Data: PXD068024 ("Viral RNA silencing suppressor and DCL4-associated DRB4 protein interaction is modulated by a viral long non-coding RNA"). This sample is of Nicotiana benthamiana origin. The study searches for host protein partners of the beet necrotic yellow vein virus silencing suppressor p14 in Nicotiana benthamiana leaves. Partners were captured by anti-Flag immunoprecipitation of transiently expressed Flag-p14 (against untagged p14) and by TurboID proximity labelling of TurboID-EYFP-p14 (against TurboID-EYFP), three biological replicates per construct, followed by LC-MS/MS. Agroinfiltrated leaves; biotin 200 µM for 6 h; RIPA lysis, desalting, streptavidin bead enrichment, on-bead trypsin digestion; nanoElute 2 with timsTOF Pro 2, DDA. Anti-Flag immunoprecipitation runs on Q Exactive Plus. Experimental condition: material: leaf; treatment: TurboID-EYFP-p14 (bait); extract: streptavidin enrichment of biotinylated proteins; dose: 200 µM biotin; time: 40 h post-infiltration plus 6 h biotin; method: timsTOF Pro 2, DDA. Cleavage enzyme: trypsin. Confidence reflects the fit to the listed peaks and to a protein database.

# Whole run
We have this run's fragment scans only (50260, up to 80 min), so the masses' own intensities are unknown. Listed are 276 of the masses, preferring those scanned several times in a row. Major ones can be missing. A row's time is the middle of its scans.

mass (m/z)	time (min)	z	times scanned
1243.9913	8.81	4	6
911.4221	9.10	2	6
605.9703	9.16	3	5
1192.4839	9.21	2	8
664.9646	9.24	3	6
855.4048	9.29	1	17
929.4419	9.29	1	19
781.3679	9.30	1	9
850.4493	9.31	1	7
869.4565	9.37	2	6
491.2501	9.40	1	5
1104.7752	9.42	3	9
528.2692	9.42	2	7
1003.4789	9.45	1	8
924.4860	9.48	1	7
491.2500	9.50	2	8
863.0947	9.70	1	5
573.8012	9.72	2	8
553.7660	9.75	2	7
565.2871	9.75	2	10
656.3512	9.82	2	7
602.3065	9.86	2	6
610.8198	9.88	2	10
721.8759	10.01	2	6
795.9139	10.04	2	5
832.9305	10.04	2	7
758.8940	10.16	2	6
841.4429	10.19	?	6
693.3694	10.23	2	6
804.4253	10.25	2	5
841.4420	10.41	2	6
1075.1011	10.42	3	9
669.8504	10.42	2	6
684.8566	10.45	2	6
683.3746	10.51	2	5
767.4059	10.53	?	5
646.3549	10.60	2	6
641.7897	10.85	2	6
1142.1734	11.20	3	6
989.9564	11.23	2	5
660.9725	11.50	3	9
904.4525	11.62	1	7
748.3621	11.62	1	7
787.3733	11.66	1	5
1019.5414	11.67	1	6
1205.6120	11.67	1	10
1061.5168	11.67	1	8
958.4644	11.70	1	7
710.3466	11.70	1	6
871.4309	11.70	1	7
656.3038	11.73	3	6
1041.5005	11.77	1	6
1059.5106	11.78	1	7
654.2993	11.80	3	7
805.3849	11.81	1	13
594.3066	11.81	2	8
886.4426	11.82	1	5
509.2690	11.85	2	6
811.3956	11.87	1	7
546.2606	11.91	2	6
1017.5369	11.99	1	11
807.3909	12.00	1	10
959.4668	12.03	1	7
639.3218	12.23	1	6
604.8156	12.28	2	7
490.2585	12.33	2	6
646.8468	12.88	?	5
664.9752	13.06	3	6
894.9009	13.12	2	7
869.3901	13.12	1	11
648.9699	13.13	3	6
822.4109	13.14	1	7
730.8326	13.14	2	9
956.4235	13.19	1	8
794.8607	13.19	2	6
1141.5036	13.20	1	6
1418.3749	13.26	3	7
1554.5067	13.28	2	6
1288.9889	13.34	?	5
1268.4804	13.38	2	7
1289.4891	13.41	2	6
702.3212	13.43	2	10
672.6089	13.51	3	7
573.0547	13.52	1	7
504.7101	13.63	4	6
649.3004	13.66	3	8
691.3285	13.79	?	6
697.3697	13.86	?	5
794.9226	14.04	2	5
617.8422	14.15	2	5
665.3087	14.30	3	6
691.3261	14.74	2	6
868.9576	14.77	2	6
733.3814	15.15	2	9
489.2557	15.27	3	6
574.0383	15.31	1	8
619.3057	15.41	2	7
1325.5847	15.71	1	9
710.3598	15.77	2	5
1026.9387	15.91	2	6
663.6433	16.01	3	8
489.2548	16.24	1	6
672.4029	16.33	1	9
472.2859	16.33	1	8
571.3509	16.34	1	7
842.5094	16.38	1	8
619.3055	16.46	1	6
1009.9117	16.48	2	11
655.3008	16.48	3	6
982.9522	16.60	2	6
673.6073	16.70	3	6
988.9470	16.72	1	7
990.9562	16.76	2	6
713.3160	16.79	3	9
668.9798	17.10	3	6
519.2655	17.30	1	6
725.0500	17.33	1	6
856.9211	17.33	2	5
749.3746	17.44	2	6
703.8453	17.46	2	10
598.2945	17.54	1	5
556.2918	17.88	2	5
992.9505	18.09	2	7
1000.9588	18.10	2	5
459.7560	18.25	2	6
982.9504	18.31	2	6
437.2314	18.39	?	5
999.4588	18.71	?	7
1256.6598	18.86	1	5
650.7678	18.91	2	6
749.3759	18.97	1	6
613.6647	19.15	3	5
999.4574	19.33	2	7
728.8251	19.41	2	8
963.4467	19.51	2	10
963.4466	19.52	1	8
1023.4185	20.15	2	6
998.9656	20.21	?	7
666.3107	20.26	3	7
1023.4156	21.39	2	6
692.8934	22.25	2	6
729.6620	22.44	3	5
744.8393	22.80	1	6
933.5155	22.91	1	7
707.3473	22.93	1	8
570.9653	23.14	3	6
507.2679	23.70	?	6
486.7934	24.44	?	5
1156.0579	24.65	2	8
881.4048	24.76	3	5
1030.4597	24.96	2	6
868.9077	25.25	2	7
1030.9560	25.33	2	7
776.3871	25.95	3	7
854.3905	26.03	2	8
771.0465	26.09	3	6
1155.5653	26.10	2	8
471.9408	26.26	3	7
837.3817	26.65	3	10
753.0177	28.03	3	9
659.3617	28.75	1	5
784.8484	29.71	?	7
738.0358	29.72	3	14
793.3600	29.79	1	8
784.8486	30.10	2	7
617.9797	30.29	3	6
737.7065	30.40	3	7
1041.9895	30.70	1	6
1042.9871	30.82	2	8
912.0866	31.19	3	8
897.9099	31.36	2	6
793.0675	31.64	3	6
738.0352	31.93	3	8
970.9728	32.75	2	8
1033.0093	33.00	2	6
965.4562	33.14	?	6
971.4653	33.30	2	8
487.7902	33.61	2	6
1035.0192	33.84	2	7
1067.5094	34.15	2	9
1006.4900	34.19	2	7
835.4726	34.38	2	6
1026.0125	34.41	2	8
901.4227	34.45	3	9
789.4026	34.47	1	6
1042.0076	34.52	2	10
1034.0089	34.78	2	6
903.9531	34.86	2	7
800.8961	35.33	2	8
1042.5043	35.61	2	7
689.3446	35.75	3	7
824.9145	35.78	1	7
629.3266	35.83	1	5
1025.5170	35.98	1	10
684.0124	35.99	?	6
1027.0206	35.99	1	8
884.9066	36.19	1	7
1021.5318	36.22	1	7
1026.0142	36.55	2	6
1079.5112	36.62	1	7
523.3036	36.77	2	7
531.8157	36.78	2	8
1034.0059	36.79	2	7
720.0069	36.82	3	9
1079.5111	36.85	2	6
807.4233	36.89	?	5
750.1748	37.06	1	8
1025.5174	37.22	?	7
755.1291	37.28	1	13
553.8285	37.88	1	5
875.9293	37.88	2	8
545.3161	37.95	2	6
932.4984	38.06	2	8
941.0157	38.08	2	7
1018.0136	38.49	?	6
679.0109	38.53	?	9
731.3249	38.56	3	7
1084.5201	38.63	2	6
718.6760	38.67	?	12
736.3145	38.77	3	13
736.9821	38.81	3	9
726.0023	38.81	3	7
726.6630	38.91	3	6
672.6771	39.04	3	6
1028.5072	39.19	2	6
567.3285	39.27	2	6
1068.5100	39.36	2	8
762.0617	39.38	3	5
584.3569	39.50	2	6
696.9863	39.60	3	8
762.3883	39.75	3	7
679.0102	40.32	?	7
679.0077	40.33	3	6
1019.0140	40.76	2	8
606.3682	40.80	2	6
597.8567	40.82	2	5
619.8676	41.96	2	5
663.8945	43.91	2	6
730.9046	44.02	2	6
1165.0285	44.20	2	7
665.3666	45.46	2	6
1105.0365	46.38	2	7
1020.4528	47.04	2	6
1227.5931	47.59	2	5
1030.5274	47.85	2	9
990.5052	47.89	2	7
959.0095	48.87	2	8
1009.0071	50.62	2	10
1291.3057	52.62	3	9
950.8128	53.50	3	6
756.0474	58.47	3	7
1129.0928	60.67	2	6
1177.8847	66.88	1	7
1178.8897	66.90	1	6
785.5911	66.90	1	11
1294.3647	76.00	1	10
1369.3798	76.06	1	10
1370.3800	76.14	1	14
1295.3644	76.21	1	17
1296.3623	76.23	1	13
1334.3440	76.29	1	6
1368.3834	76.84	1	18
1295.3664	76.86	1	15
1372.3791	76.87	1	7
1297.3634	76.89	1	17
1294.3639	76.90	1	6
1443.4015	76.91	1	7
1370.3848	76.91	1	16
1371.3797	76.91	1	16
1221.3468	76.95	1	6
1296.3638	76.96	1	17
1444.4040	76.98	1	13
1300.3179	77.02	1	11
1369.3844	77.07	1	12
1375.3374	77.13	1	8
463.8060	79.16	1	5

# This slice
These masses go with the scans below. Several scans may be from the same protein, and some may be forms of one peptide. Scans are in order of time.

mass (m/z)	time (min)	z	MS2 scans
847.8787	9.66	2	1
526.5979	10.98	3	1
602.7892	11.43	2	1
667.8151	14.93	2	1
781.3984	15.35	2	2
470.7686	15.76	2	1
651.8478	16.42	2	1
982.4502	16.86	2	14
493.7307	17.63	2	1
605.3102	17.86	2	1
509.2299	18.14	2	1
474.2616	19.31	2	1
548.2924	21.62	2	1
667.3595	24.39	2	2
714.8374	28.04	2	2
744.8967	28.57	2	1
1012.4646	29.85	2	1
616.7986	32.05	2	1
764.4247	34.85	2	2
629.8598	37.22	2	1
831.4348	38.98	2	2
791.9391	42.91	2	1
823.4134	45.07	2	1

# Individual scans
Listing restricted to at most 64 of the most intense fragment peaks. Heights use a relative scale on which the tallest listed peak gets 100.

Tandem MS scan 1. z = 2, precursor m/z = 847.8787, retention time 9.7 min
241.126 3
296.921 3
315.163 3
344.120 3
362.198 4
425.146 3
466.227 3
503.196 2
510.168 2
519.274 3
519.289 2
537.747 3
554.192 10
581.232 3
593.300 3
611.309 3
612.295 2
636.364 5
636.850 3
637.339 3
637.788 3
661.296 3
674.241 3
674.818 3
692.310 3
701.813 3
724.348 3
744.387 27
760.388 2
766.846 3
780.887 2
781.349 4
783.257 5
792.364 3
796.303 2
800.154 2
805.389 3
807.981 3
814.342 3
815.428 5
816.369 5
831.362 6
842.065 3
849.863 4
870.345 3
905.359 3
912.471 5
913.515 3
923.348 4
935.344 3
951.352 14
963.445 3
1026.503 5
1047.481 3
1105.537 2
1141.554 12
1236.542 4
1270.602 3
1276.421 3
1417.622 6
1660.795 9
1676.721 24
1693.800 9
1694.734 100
Peak assignments: 315.163 [internal VTN], 362.198 [y3], 425.146 [b3], 554.192 [b4], 744.387 [y7], 783.257 [b7], 815.428 [y8], 912.471 [y9], 923.348 [a9], 951.352 [b9], 1026.503 [y11], 1141.554 [y12], 1270.602 [y13], 1417.622 [y14], 1694.734 [parent]
Possible peptides:
#1 YNM[Oxidation]EN[Deamidated]GGPAPEGVTNK | strong
Source protein: phosphoglucomutase (alpha-D-glucose-1,6-bisphosphate-dependent) (LOC104232136, A0A1U7X1L3, Nicotiana sylvestris)

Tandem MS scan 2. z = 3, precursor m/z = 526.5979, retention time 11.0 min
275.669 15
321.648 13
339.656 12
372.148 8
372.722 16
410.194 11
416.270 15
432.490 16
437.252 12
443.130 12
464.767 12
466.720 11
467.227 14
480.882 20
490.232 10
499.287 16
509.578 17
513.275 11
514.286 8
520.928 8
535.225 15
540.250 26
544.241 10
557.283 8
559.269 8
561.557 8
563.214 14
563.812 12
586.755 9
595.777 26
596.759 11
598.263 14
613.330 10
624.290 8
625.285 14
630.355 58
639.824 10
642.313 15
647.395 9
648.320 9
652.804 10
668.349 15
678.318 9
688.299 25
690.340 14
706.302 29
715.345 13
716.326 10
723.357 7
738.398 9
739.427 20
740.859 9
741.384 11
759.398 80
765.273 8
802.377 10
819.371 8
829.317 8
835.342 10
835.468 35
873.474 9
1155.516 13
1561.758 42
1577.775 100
Peak assignments: 372.148 [internal ENQ], 410.194 [b7^2+], 490.232 [b4], 499.287 [y5-NH3], 520.928 [parent-NH3^3+], 586.755 [b10-H2O^2+], 595.777 [b10^2+], 613.330 [y6-NH3], 630.355 [y6], 688.299 [b6-H2O], 706.302 [b6], 741.384 [y7-H2O], 759.398 [y7], 802.377 [b7-NH3], 1577.775 [parent]
Possible peptides:
#1 VKM[Oxidation]DSELENQIGAK | strong
Source protein: Formate dehydrogenase, mitochondrial (LOC104237658, A0A1U7XGZ3, Nicotiana sylvestris)

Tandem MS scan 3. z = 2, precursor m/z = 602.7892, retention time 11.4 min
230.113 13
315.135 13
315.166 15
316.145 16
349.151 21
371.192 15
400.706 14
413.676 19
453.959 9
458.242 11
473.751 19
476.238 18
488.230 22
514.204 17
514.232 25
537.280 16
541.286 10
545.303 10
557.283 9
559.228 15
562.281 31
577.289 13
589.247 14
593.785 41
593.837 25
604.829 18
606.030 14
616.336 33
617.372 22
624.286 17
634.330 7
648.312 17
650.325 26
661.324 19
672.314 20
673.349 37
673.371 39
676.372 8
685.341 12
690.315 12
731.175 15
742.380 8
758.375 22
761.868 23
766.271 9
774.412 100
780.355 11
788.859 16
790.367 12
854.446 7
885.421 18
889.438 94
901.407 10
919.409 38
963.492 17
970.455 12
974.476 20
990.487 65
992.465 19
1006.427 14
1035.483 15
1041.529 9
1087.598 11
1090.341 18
Peak assignments: 230.113 [internal TGA], 371.192 [internal LQE], 545.303 [y4], 589.247 [b6], 593.785 [parent-H2O^2+], 616.336 [y5], 673.371 [y6], 774.412 [y7], 889.438 [y8], 990.487 [y9]
Possible peptides:
#1 DVTDTGALQER | very strong
Source protein: Histone-lysine N-methyltransferase, H3 lysine-9 specific SUVH6-like isoform X1 (LOC104233835, A0A1U7X7C6, Nicotiana sylvestris)

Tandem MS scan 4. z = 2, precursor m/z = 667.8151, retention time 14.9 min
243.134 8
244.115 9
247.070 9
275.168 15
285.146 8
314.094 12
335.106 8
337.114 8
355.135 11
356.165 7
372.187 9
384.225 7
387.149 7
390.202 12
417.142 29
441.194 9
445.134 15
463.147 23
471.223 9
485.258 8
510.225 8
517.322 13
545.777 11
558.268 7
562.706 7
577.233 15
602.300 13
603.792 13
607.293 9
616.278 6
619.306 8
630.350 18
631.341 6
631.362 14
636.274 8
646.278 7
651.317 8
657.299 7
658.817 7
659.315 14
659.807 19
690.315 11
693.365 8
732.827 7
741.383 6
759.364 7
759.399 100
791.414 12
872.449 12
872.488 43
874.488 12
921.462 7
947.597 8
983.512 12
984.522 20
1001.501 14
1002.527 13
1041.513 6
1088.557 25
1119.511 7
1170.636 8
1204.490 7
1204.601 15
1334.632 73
Compared with scan 2, this peptide measures about 243.16 Da lighter. The peaks in common include that scan's y6 and y7. Moved by the same mass: scan 2's b4 to 247.070 (b2 here), b6 to 463.147 (b4 here).
Peak assignments: 247.070 [b2], 275.168 [y3], 445.134 [b4-H2O], 463.147 [b4], 602.300 [y11^2+], 630.350 [y6], 658.817 [parent-H2O^2+], 659.315 [parent-NH3^2+], 741.383 [y7-H2O], 759.399 [y7], 872.488 [y8], 983.512 [y9-H2O], 1088.557 [y10]
Possible peptides:
#1 MDSELENQIGAK | very strong
Source protein: Formate dehydrogenase, mitochondrial (LOC104237658, A0A1U7XGZ3, Nicotiana sylvestris)

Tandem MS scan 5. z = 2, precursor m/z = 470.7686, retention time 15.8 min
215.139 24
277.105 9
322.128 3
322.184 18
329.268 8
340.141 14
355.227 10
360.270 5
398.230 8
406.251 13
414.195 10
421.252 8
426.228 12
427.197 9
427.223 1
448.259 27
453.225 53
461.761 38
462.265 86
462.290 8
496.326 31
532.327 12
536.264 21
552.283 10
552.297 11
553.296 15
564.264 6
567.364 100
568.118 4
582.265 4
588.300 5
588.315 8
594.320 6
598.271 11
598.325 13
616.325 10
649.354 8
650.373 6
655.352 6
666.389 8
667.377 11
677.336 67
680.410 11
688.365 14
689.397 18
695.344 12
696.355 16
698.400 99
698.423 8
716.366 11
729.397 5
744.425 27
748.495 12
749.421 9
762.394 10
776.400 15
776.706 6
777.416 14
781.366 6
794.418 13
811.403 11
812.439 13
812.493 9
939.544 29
Peak assignments: 215.139 [a2], 322.184 [internal AHL], 340.141 [internal MAH], 406.251 [y7^2+], 421.252 [internal AHLV], 427.197 [b4-H2O], 453.225 [internal LMAH], 461.761 [parent-H2O^2+], 496.326 [y4], 564.264 [b5-H2O], 567.364 [y5], 582.265 [b5], 677.336 [b6-H2O], 695.344 [b6], 698.400 [y6], 776.400 [b7-H2O], 794.418 [b7]
Possible peptides:
#1 ELMAHLVK | very strong
Source protein: phosphoglucomutase (alpha-D-glucose-1,6-bisphosphate-dependent) (LOC104232136, A0A1U7X1L3, Nicotiana sylvestris)

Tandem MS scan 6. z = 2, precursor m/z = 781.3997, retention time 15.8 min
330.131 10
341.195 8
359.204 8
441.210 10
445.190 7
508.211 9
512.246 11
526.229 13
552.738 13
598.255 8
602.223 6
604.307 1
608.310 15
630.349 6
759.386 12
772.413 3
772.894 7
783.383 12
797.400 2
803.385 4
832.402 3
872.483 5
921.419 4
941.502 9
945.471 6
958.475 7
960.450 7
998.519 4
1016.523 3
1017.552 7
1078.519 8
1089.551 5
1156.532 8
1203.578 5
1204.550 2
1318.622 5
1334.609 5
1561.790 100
Compared with scan 4, this peptide measures about 227.17 Da heavier. The peaks in common include scan 4's y6, y7 and y8.
Peak assignments: 341.195 [b3-H2O], 359.204 [b3], 630.349 [y6], 759.386 [y7], 772.894 [parent-NH3^2+], 803.385 [b7], 872.483 [y8], 1156.532 [b10-H2O], 1203.578 [y11], 1334.609 [y12]
Possible peptides:
#1 VKMDSELENQIGAK | strong
Source protein: Formate dehydrogenase, mitochondrial (LOC104237658, A0A1U7XGZ3, Nicotiana sylvestris)

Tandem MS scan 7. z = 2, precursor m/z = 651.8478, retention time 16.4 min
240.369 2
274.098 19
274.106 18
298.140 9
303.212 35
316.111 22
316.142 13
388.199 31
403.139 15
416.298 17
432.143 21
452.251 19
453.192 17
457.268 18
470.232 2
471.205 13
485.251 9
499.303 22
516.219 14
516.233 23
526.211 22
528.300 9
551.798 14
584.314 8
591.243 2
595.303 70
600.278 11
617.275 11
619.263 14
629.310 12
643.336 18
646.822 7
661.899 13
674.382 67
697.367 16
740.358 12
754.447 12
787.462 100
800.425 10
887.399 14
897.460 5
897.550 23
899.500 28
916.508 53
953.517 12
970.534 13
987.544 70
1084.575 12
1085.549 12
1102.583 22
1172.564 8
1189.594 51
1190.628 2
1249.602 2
Peak assignments: 298.140 [b3-H2O], 303.212 [y2], 316.111 [internal DAE], 416.298 [y3], 516.233 [b5], 551.798 [y9^2+], 595.303 [y10^2+], 629.310 [b6], 643.336 [parent-NH3^2+], 674.382 [y5], 740.358 [b7-H2O], 787.462 [y6], 887.399 [b8], 899.500 [y7-NH3], 916.508 [y7], 970.534 [y8-NH3], 987.544 [y8], 1084.575 [y9-H2O], 1085.549 [y9-NH3], 1102.583 [y9], 1172.564 [y10-NH3], 1189.594 [y10]
Possible peptides:
#1 LSDAELEELKR | very strong
Source protein: Protein HIRA (LOC104230573, A0A1U7X5G0, Nicotiana sylvestris)

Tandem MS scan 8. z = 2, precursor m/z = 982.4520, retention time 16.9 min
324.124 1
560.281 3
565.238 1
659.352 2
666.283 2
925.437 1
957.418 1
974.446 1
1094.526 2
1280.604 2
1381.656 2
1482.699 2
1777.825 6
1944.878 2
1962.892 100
Peak assignments: no assignments
Possible peptides: unassigned
Part of the spectrum fits: NAHSATTWSGQYVGGAEAR (2+), giving 560.281 [y6], 659.352 [y7], 1094.526 [y11], 1280.604 [y12], 1381.656 [y13], 1482.699 [y14], 1777.825 [y17]

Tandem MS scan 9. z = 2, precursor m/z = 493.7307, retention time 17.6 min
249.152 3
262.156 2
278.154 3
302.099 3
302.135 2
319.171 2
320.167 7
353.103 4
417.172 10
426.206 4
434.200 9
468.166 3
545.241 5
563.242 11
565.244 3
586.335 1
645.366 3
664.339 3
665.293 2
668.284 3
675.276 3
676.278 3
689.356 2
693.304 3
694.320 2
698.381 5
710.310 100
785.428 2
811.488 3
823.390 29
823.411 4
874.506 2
Peak assignments: 262.156 [y2], 302.099 [internal EDG], 319.171 [y3], 417.172 [y4-NH3], 434.200 [y4], 545.241 [y5-H2O], 563.242 [y5], 668.284 [b5], 710.310 [y6], 823.390 [y7]
Possible peptides:
#1 YLFEDGSR | very strong
Source protein: phosphoglucomutase (alpha-D-glucose-1,6-bisphosphate-dependent) (LOC104232136, A0A1U7X1L3, Nicotiana sylvestris)

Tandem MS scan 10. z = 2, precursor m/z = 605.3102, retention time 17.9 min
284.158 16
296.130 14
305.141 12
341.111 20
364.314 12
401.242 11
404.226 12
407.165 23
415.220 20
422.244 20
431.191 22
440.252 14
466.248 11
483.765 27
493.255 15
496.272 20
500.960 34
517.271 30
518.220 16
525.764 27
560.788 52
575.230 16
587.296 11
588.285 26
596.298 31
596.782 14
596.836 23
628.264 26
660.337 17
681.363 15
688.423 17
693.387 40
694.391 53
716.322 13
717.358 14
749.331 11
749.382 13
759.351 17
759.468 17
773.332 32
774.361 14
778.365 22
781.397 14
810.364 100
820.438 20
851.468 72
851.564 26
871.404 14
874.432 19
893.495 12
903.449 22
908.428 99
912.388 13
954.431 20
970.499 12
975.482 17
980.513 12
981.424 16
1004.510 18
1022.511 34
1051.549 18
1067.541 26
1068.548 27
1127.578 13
Peak assignments: 525.764 [y9-NH3^2+], 560.788 [y10-H2O^2+], 596.298 [parent-H2O^2+], 628.264 [b7-H2O], 693.387 [y5], 759.351 [b8], 851.468 [y7], 980.513 [y8], 1067.541 [y9], 1068.548 [y9 M+1]
Possible peptides:
#1 AASESAELLYR | very strong
Source protein: Nuclear matrix constituent protein 1-like protein (LOC104226108, A0A1U7WNQ2, Nicotiana sylvestris)

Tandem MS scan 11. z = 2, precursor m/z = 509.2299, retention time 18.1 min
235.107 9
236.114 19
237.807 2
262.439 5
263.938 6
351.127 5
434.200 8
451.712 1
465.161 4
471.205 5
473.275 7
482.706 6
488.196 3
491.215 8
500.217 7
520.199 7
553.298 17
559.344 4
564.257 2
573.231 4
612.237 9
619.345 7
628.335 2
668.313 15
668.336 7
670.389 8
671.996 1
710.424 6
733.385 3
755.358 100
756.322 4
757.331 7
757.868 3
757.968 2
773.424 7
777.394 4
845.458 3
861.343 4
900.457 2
Peak assignments: 235.107 [a2], 451.712 [y8^2+], 465.161 [b4], 500.217 [parent-H2O^2+], 553.298 [y5], 612.237 [b5], 668.336 [y6], 755.358 [y7]
Possible peptides:
#1 DFSDFTSAK | very strong
Source protein: AP-3 complex subunit beta (LOC107803266, A0A1S4B0W3, Nicotiana tabacum)

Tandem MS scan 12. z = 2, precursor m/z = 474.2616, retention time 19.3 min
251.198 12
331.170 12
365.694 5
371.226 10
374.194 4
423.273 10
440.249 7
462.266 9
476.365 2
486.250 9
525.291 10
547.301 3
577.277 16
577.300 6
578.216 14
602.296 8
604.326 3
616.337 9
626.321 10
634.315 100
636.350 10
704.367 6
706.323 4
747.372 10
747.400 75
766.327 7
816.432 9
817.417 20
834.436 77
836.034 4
Peak assignments: 331.170 [y3-H2O], 365.694 [y7-NH3^2+], 371.226 [b4], 462.266 [y4], 486.250 [b5], 577.300 [y5], 634.315 [y6], 747.400 [y7], 816.432 [y8-H2O], 817.417 [y8-NH3], 834.436 [y8]
Possible peptides:
#1 ISIGDISSR | very strong
Source protein: AP-3 complex subunit beta (LOC107803266, A0A1S4B0W3, Nicotiana tabacum)

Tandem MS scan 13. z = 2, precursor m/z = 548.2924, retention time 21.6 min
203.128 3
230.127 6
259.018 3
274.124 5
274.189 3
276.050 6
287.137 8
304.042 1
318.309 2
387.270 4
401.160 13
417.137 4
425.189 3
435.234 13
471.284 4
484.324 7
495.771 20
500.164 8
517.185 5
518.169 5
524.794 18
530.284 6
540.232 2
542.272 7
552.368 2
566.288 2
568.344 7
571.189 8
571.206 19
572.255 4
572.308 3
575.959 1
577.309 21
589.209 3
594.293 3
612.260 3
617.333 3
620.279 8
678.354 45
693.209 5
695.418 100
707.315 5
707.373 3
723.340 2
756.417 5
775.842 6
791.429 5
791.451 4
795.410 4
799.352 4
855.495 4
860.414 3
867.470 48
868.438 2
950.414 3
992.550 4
Peak assignments: 274.189 [y2], 387.270 [y3], 401.160 [b4], 484.324 [y4], 612.260 [b6], 695.418 [y6], 867.470 [y8]
Possible peptides:
#1 DLGDPNPLVR | very strong
Source protein: AP-3 complex subunit beta (LOC107803266, A0A1S4B0W3, Nicotiana tabacum)

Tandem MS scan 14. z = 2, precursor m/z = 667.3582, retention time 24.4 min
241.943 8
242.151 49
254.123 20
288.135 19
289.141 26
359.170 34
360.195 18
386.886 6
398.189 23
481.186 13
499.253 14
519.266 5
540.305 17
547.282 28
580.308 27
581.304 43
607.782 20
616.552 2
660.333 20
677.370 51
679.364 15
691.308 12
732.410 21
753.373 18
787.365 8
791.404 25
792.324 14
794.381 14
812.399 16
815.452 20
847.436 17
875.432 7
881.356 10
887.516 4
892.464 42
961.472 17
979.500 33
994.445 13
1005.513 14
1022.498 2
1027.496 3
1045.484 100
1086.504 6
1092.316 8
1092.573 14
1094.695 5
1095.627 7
Peak assignments: 242.151 [b2], 580.308 [y4], 660.333 [y5-NH3], 677.370 [y5], 791.404 [y6], 875.432 [y7-NH3], 892.464 [y7], 961.472 [y8-H2O], 979.500 [y8], 1092.573 [y9]
Possible peptides:
#1 LQLSTNPYLER | very strong
Source protein: Eukaryotic translation initiation factor 3 subunit H (LOC104217416, A0A1U7VU74, Nicotiana sylvestris)

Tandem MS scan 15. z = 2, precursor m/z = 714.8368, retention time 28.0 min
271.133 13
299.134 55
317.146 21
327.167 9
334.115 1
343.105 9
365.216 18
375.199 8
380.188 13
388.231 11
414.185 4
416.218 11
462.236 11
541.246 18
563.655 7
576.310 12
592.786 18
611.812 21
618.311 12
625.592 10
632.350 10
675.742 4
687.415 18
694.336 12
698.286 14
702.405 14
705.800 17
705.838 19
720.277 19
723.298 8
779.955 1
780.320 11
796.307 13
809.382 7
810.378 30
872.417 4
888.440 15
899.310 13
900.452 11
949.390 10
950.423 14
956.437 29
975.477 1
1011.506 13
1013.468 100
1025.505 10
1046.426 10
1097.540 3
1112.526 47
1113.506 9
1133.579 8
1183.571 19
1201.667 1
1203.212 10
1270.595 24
Peak assignments: 299.134 [b4-H2O], 317.146 [b4], 365.216 [y3], 416.218 [b5], 694.336 [y6], 705.838 [parent-H2O^2+], 809.382 [y7], 956.437 [y8], 1013.468 [y9], 1046.426 [b11-H2O], 1112.526 [y10], 1183.571 [y11], 1270.595 [y12]
Possible peptides:
#1 SASAVGFDDDVFAK | very strong
Source protein: Auxilin-related protein 2-like (LOC104246575, A0A1U7YPC3, Nicotiana sylvestris)

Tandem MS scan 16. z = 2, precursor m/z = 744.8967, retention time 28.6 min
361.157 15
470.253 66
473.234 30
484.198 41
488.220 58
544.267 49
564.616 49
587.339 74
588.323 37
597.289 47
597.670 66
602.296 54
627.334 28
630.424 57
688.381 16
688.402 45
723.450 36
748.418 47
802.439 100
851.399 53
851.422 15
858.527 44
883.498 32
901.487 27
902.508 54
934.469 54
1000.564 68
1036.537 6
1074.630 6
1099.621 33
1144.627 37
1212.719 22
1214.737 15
Peak assignments: 361.157 [a3], 488.220 [b4], 587.339 [y5], 688.381 [y6], 802.439 [y7], 883.498 [y8-H2O], 901.487 [y8], 1000.564 [y9], 1099.621 [y10], 1212.719 [y11]
Possible peptides:
#1 C[Carbamidomethyl]DIVVVNTPLTEK via the M+1 peak | very strong
Source protein: Formate dehydrogenase, mitochondrial (LOC104237658, A0A1U7XGZ3, Nicotiana sylvestris)

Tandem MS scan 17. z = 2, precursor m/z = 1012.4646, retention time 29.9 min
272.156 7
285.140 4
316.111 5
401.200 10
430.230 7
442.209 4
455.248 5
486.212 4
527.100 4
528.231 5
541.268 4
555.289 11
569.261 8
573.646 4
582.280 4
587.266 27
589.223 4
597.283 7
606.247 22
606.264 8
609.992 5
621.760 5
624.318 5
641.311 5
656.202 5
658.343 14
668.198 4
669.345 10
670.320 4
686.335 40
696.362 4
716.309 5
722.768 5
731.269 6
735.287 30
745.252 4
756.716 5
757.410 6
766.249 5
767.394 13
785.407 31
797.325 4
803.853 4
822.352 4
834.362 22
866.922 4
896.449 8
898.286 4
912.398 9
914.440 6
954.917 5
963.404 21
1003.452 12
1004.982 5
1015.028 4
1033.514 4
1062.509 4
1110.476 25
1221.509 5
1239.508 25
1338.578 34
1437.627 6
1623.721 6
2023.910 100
Peak assignments: 272.156 [b3], 316.111 [internal EGE], 401.200 [b4], 569.261 [b6-H2O], 587.266 [b6], 589.223 [y6-NH3], 606.247 [y6], 658.343 [a7], 686.335 [b7], 735.287 [y7], 757.410 [a8], 767.394 [b8-H2O], 785.407 [b8], 803.853 [y15-NH3^2+], 834.362 [y8], 896.449 [b9-H2O], 912.398 [y17^2+], 914.440 [b9], 963.404 [y9], 1003.452 [parent-H2O^2+], 1110.476 [y10], 1221.509 [y11-H2O], 1239.508 [y11], 1338.578 [y12], 1437.627 [y13], 1623.721 [y15], 2023.910 [parent]
Possible peptides:
#1 SLAEGEVVEFEVESGDDGR | very strong
Source protein: Glycine-rich protein 2-like (LOC104244975, A0A1U7Y3Y3, Nicotiana sylvestris)

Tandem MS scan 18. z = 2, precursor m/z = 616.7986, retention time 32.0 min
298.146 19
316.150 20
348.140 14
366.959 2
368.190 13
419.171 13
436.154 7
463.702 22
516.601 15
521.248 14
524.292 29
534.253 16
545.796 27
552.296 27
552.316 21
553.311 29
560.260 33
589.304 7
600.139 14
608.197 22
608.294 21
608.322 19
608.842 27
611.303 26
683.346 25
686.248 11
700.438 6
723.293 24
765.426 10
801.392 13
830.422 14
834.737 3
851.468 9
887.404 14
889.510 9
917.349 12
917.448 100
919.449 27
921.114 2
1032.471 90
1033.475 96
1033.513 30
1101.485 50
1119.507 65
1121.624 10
Peak assignments: 316.150 [b3], 521.248 [internal FMEL], 552.296 [y4], 560.260 [y9^2+], 608.294 [parent-NH3^2+], 683.346 [y5], 830.422 [y6], 917.448 [y7], 1032.471 [y8], 1033.475 [y8 M+1], 1101.485 [y9-H2O], 1119.507 [y9]
Possible peptides:
#1 LSDSFMELYK | very strong
Source protein: Eukaryotic translation initiation factor 3 subunit H (LOC104217416, A0A1U7VU74, Nicotiana sylvestris)

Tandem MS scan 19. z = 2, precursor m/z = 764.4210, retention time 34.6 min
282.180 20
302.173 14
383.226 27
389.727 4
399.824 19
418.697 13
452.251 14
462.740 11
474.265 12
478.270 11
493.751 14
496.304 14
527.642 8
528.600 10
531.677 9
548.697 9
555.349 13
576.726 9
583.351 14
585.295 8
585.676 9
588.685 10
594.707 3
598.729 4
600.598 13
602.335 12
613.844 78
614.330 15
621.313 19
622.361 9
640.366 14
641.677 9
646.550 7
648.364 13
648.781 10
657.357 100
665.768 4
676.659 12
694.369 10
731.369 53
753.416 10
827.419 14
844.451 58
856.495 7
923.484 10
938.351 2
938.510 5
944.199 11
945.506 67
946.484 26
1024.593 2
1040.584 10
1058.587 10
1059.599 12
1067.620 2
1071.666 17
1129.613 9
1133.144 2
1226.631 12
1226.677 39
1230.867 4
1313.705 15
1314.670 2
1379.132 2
Peak assignments: 282.180 [internal PAL], 302.173 [b3], 452.251 [b5-H2O], 474.265 [y4], 555.349 [a6], 583.351 [b6], 585.295 [y5-NH3], 602.335 [y5], 613.844 [y11^2+], 648.364 [y12-H2O^2+], 657.357 [y12^2+], 731.369 [y6], 827.419 [y7-NH3], 844.451 [y7], 945.506 [y8], 1040.584 [y9-H2O], 1058.587 [y9], 1059.599 [y9 M+1], 1129.613 [y10], 1226.677 [y11], 1313.705 [y12]
Possible peptides:
#1 TLSPALTLEQGLER | very strong
Source protein: Protein PHYLLO, chloroplastic isoform X1 (LOC104216590, A0A1U7VST4, Nicotiana sylvestris)

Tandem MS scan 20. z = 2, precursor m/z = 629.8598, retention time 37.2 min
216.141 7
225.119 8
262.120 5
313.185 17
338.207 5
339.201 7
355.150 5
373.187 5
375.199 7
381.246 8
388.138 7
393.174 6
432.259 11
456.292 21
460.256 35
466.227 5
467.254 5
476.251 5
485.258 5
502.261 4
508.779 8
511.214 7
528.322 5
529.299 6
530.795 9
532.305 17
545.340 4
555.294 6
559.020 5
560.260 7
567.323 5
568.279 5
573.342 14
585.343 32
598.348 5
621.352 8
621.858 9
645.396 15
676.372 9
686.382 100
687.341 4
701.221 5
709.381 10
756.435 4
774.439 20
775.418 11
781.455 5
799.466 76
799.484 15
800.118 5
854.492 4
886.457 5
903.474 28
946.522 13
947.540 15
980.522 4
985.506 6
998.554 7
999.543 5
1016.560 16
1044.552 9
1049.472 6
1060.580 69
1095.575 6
Peak assignments: 262.120 [internal NF], 313.185 [b3], 432.259 [a4], 456.292 [y4], 460.256 [b4], 476.251 [internal NFLT], 530.795 [y9^2+], 567.323 [y5-H2O], 573.342 [b5], 585.343 [y5], 621.352 [parent-NH3^2+], 621.858 [parent-NH3^2+ M+1], 686.382 [y6], 781.455 [y7-H2O], 799.466 [y7], 946.522 [y8], 1060.580 [y9]
Possible peptides:
#1 VVNFLTEPARL | very strong
Source protein: AP-3 complex subunit beta (LOC107803266, A0A1S4B0W3, Nicotiana tabacum)

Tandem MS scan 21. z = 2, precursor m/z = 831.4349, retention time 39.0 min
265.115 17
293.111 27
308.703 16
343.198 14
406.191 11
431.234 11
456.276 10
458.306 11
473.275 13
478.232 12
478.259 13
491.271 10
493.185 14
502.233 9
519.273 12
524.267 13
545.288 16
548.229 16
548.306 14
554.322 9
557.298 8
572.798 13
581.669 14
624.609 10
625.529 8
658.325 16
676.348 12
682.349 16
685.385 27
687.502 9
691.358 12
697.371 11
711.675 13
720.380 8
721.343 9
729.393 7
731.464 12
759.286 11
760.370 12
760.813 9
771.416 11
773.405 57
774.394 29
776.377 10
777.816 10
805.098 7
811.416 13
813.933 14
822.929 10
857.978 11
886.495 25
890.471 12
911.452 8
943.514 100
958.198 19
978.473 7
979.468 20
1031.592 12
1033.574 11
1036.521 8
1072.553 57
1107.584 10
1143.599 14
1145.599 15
Peak assignments: 265.115 [a2], 293.111 [b2], 406.191 [b3], 519.273 [b4], 676.348 [y6], 685.385 [y13^2+], 773.405 [y7], 776.377 [b7], 822.929 [parent-NH3^2+], 886.495 [y8], 943.514 [y9], 1072.553 [y10], 1143.599 [y11]
Possible peptides:
#1 EYLIAEGLPDVDISK | very strong
Source protein: a variant or close relative of phosphoglucomutase (alpha-D-glucose-1,6-bisphosphate-dependent) (LOC104232136, A0A1U7X1L3, Nicotiana sylvestris)

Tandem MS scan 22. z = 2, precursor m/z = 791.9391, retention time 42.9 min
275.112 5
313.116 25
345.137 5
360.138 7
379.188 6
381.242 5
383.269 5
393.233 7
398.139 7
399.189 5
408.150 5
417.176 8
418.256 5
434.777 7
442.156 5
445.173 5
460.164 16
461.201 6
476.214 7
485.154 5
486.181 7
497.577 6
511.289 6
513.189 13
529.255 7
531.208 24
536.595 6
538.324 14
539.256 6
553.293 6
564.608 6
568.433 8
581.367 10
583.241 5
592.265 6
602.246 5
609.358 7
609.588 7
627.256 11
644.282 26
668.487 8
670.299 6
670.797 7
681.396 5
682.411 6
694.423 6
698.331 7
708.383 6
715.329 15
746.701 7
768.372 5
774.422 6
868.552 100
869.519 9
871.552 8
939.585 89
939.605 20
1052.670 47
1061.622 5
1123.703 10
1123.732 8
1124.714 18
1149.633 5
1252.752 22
Peak assignments: 313.116 [b3-H2O], 345.137 [internal SQE], 434.777 [y8^2+], 442.156 [b4-H2O], 460.164 [b4], 513.189 [b5-H2O], 531.208 [b5], 538.324 [internal PLVEV], 609.358 [internal PLVEVA], 627.256 [b6-NH3], 644.282 [b6], 715.329 [b7], 868.552 [y8], 939.585 [y9], 1052.670 [y10], 1123.703 [y11], 1252.752 [y12]
Possible peptides:
#1 DSQEALAPLVEVAIK | weak
#2 DSQEALAPLVEVALK | weak
Source protein: phosphoglucomutase (alpha-D-glucose-1,6-bisphosphate-dependent) (LOC104232136, A0A1U7X1L3, Nicotiana sylvestris)

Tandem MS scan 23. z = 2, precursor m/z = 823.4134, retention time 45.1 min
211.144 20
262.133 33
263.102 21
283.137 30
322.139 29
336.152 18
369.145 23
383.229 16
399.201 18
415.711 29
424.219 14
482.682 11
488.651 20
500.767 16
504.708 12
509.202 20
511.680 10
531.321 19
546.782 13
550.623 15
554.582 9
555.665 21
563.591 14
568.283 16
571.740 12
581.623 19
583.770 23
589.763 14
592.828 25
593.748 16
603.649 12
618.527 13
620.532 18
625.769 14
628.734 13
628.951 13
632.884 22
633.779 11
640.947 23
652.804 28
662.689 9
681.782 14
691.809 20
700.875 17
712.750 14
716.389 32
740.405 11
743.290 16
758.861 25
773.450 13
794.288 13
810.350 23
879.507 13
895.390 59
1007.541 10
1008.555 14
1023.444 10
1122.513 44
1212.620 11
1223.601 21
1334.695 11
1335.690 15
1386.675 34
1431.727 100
Peak assignments: 399.201 [y3], 895.390 [y7], 1023.444 [y8], 1122.513 [y9], 1334.695 [y11], 1335.690 [y11 M+1], 1431.727 [y12]
Possible peptides:
#1 DVPLVVQSFFDHDK | strong
Source protein: Uncharacterized acetyltransferase At3g50280 (LOC104225117, A0A1U7W573, Nicotiana sylvestris)

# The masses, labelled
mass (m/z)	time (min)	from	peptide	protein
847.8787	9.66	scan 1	YNM[Oxidation]EN[Deamidated]GGPAPEGVTNK	phosphoglucomutase (alpha-D-glucose-1,6-bisphosphate-dependent) (A0A1U7X1L3)
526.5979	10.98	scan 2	VKM[Oxidation]DSELENQIGAK	Formate dehydrogenase, mitochondrial (A0A1U7XGZ3)
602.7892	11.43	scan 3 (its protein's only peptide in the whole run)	DVTDTGALQER	Histone-lysine N-methyltransferase, H3 lysine-9 specific SUVH6-like isoform X1 (A0A1U7X7C6) (rests on one peptide)
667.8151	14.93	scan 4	MDSELENQIGAK	Formate dehydrogenase, mitochondrial (A0A1U7XGZ3)
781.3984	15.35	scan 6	VKMDSELENQIGAK	Formate dehydrogenase, mitochondrial (A0A1U7XGZ3)
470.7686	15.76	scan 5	ELMAHLVK	phosphoglucomutase (alpha-D-glucose-1,6-bisphosphate-dependent) (A0A1U7X1L3)
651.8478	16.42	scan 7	LSDAELEELKR	Protein HIRA (A0A1U7X5G0)
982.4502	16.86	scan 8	unknown	-
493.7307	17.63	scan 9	YLFEDGSR	phosphoglucomutase (alpha-D-glucose-1,6-bisphosphate-dependent) (A0A1U7X1L3)
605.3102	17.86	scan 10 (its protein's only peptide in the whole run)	AASESAELLYR	Nuclear matrix constituent protein 1-like protein (A0A1U7WNQ2) (rests on one peptide)
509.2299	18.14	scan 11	DFSDFTSAK	AP-3 complex subunit beta (A0A1S4B0W3)
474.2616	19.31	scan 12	ISIGDISSR	AP-3 complex subunit beta (A0A1S4B0W3)
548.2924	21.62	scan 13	DLGDPNPLVR	AP-3 complex subunit beta (A0A1S4B0W3)
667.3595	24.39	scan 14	LQLSTNPYLER	Eukaryotic translation initiation factor 3 subunit H (A0A1U7VU74)
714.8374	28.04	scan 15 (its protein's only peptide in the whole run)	SASAVGFDDDVFAK	Auxilin-related protein 2-like (A0A1U7YPC3) (rests on one peptide)
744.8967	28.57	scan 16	C[Carbamidomethyl]DIVVVNTPLTEK via the M+1 peak	Formate dehydrogenase, mitochondrial (A0A1U7XGZ3)
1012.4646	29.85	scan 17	SLAEGEVVEFEVESGDDGR	Glycine-rich protein 2-like (A0A1U7Y3Y3)
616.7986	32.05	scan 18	LSDSFMELYK	Eukaryotic translation initiation factor 3 subunit H (A0A1U7VU74)
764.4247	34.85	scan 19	TLSPALTLEQGLER	Protein PHYLLO, chloroplastic isoform X1 (A0A1U7VST4)
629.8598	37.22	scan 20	VVNFLTEPARL	AP-3 complex subunit beta (A0A1S4B0W3)
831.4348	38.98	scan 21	EYLIAEGLPDVDISK	a variant or close relative of phosphoglucomutase (alpha-D-glucose-1,6-bisphosphate-dependent) (A0A1U7X1L3)
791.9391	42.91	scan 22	DSQEALAPLVEVAIK (I or L uncertain)	phosphoglucomutase (alpha-D-glucose-1,6-bisphosphate-dependent) (A0A1U7X1L3)
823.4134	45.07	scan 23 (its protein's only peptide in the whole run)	DVPLVVQSFFDHDK	Uncharacterized acetyltransferase At3g50280 (A0A1U7W573) (rests on one peptide)

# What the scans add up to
- Scans 1, 5, 9, 21 and 22: 5 peptides of phosphoglucomutase (alpha-D-glucose-1,6-bisphosphate-dependent) (LOC104232136, A0A1U7X1L3, Nicotiana sylvestris) or of its close relatives.
- Scans 2, 4, 6 and 16: 3 peptides of Formate dehydrogenase, mitochondrial (LOC104237658, A0A1U7XGZ3, Nicotiana sylvestris). These scans cover residues 230-243 and 255-267 of its 385 residues.
- Scans 11, 12, 13 and 20: 4 peptides of AP-3 complex subunit beta (LOC107803266, A0A1S4B0W3, Nicotiana tabacum). These scans cover residues 113-122, 317-325, 842-850 and 1123-1133 of its 1133 residues.
- Scans 14 and 18: 2 peptides of Eukaryotic translation initiation factor 3 subunit H (LOC104217416, A0A1U7VU74, Nicotiana sylvestris). These scans cover residues 155-164 and 218-228 of its 338 residues.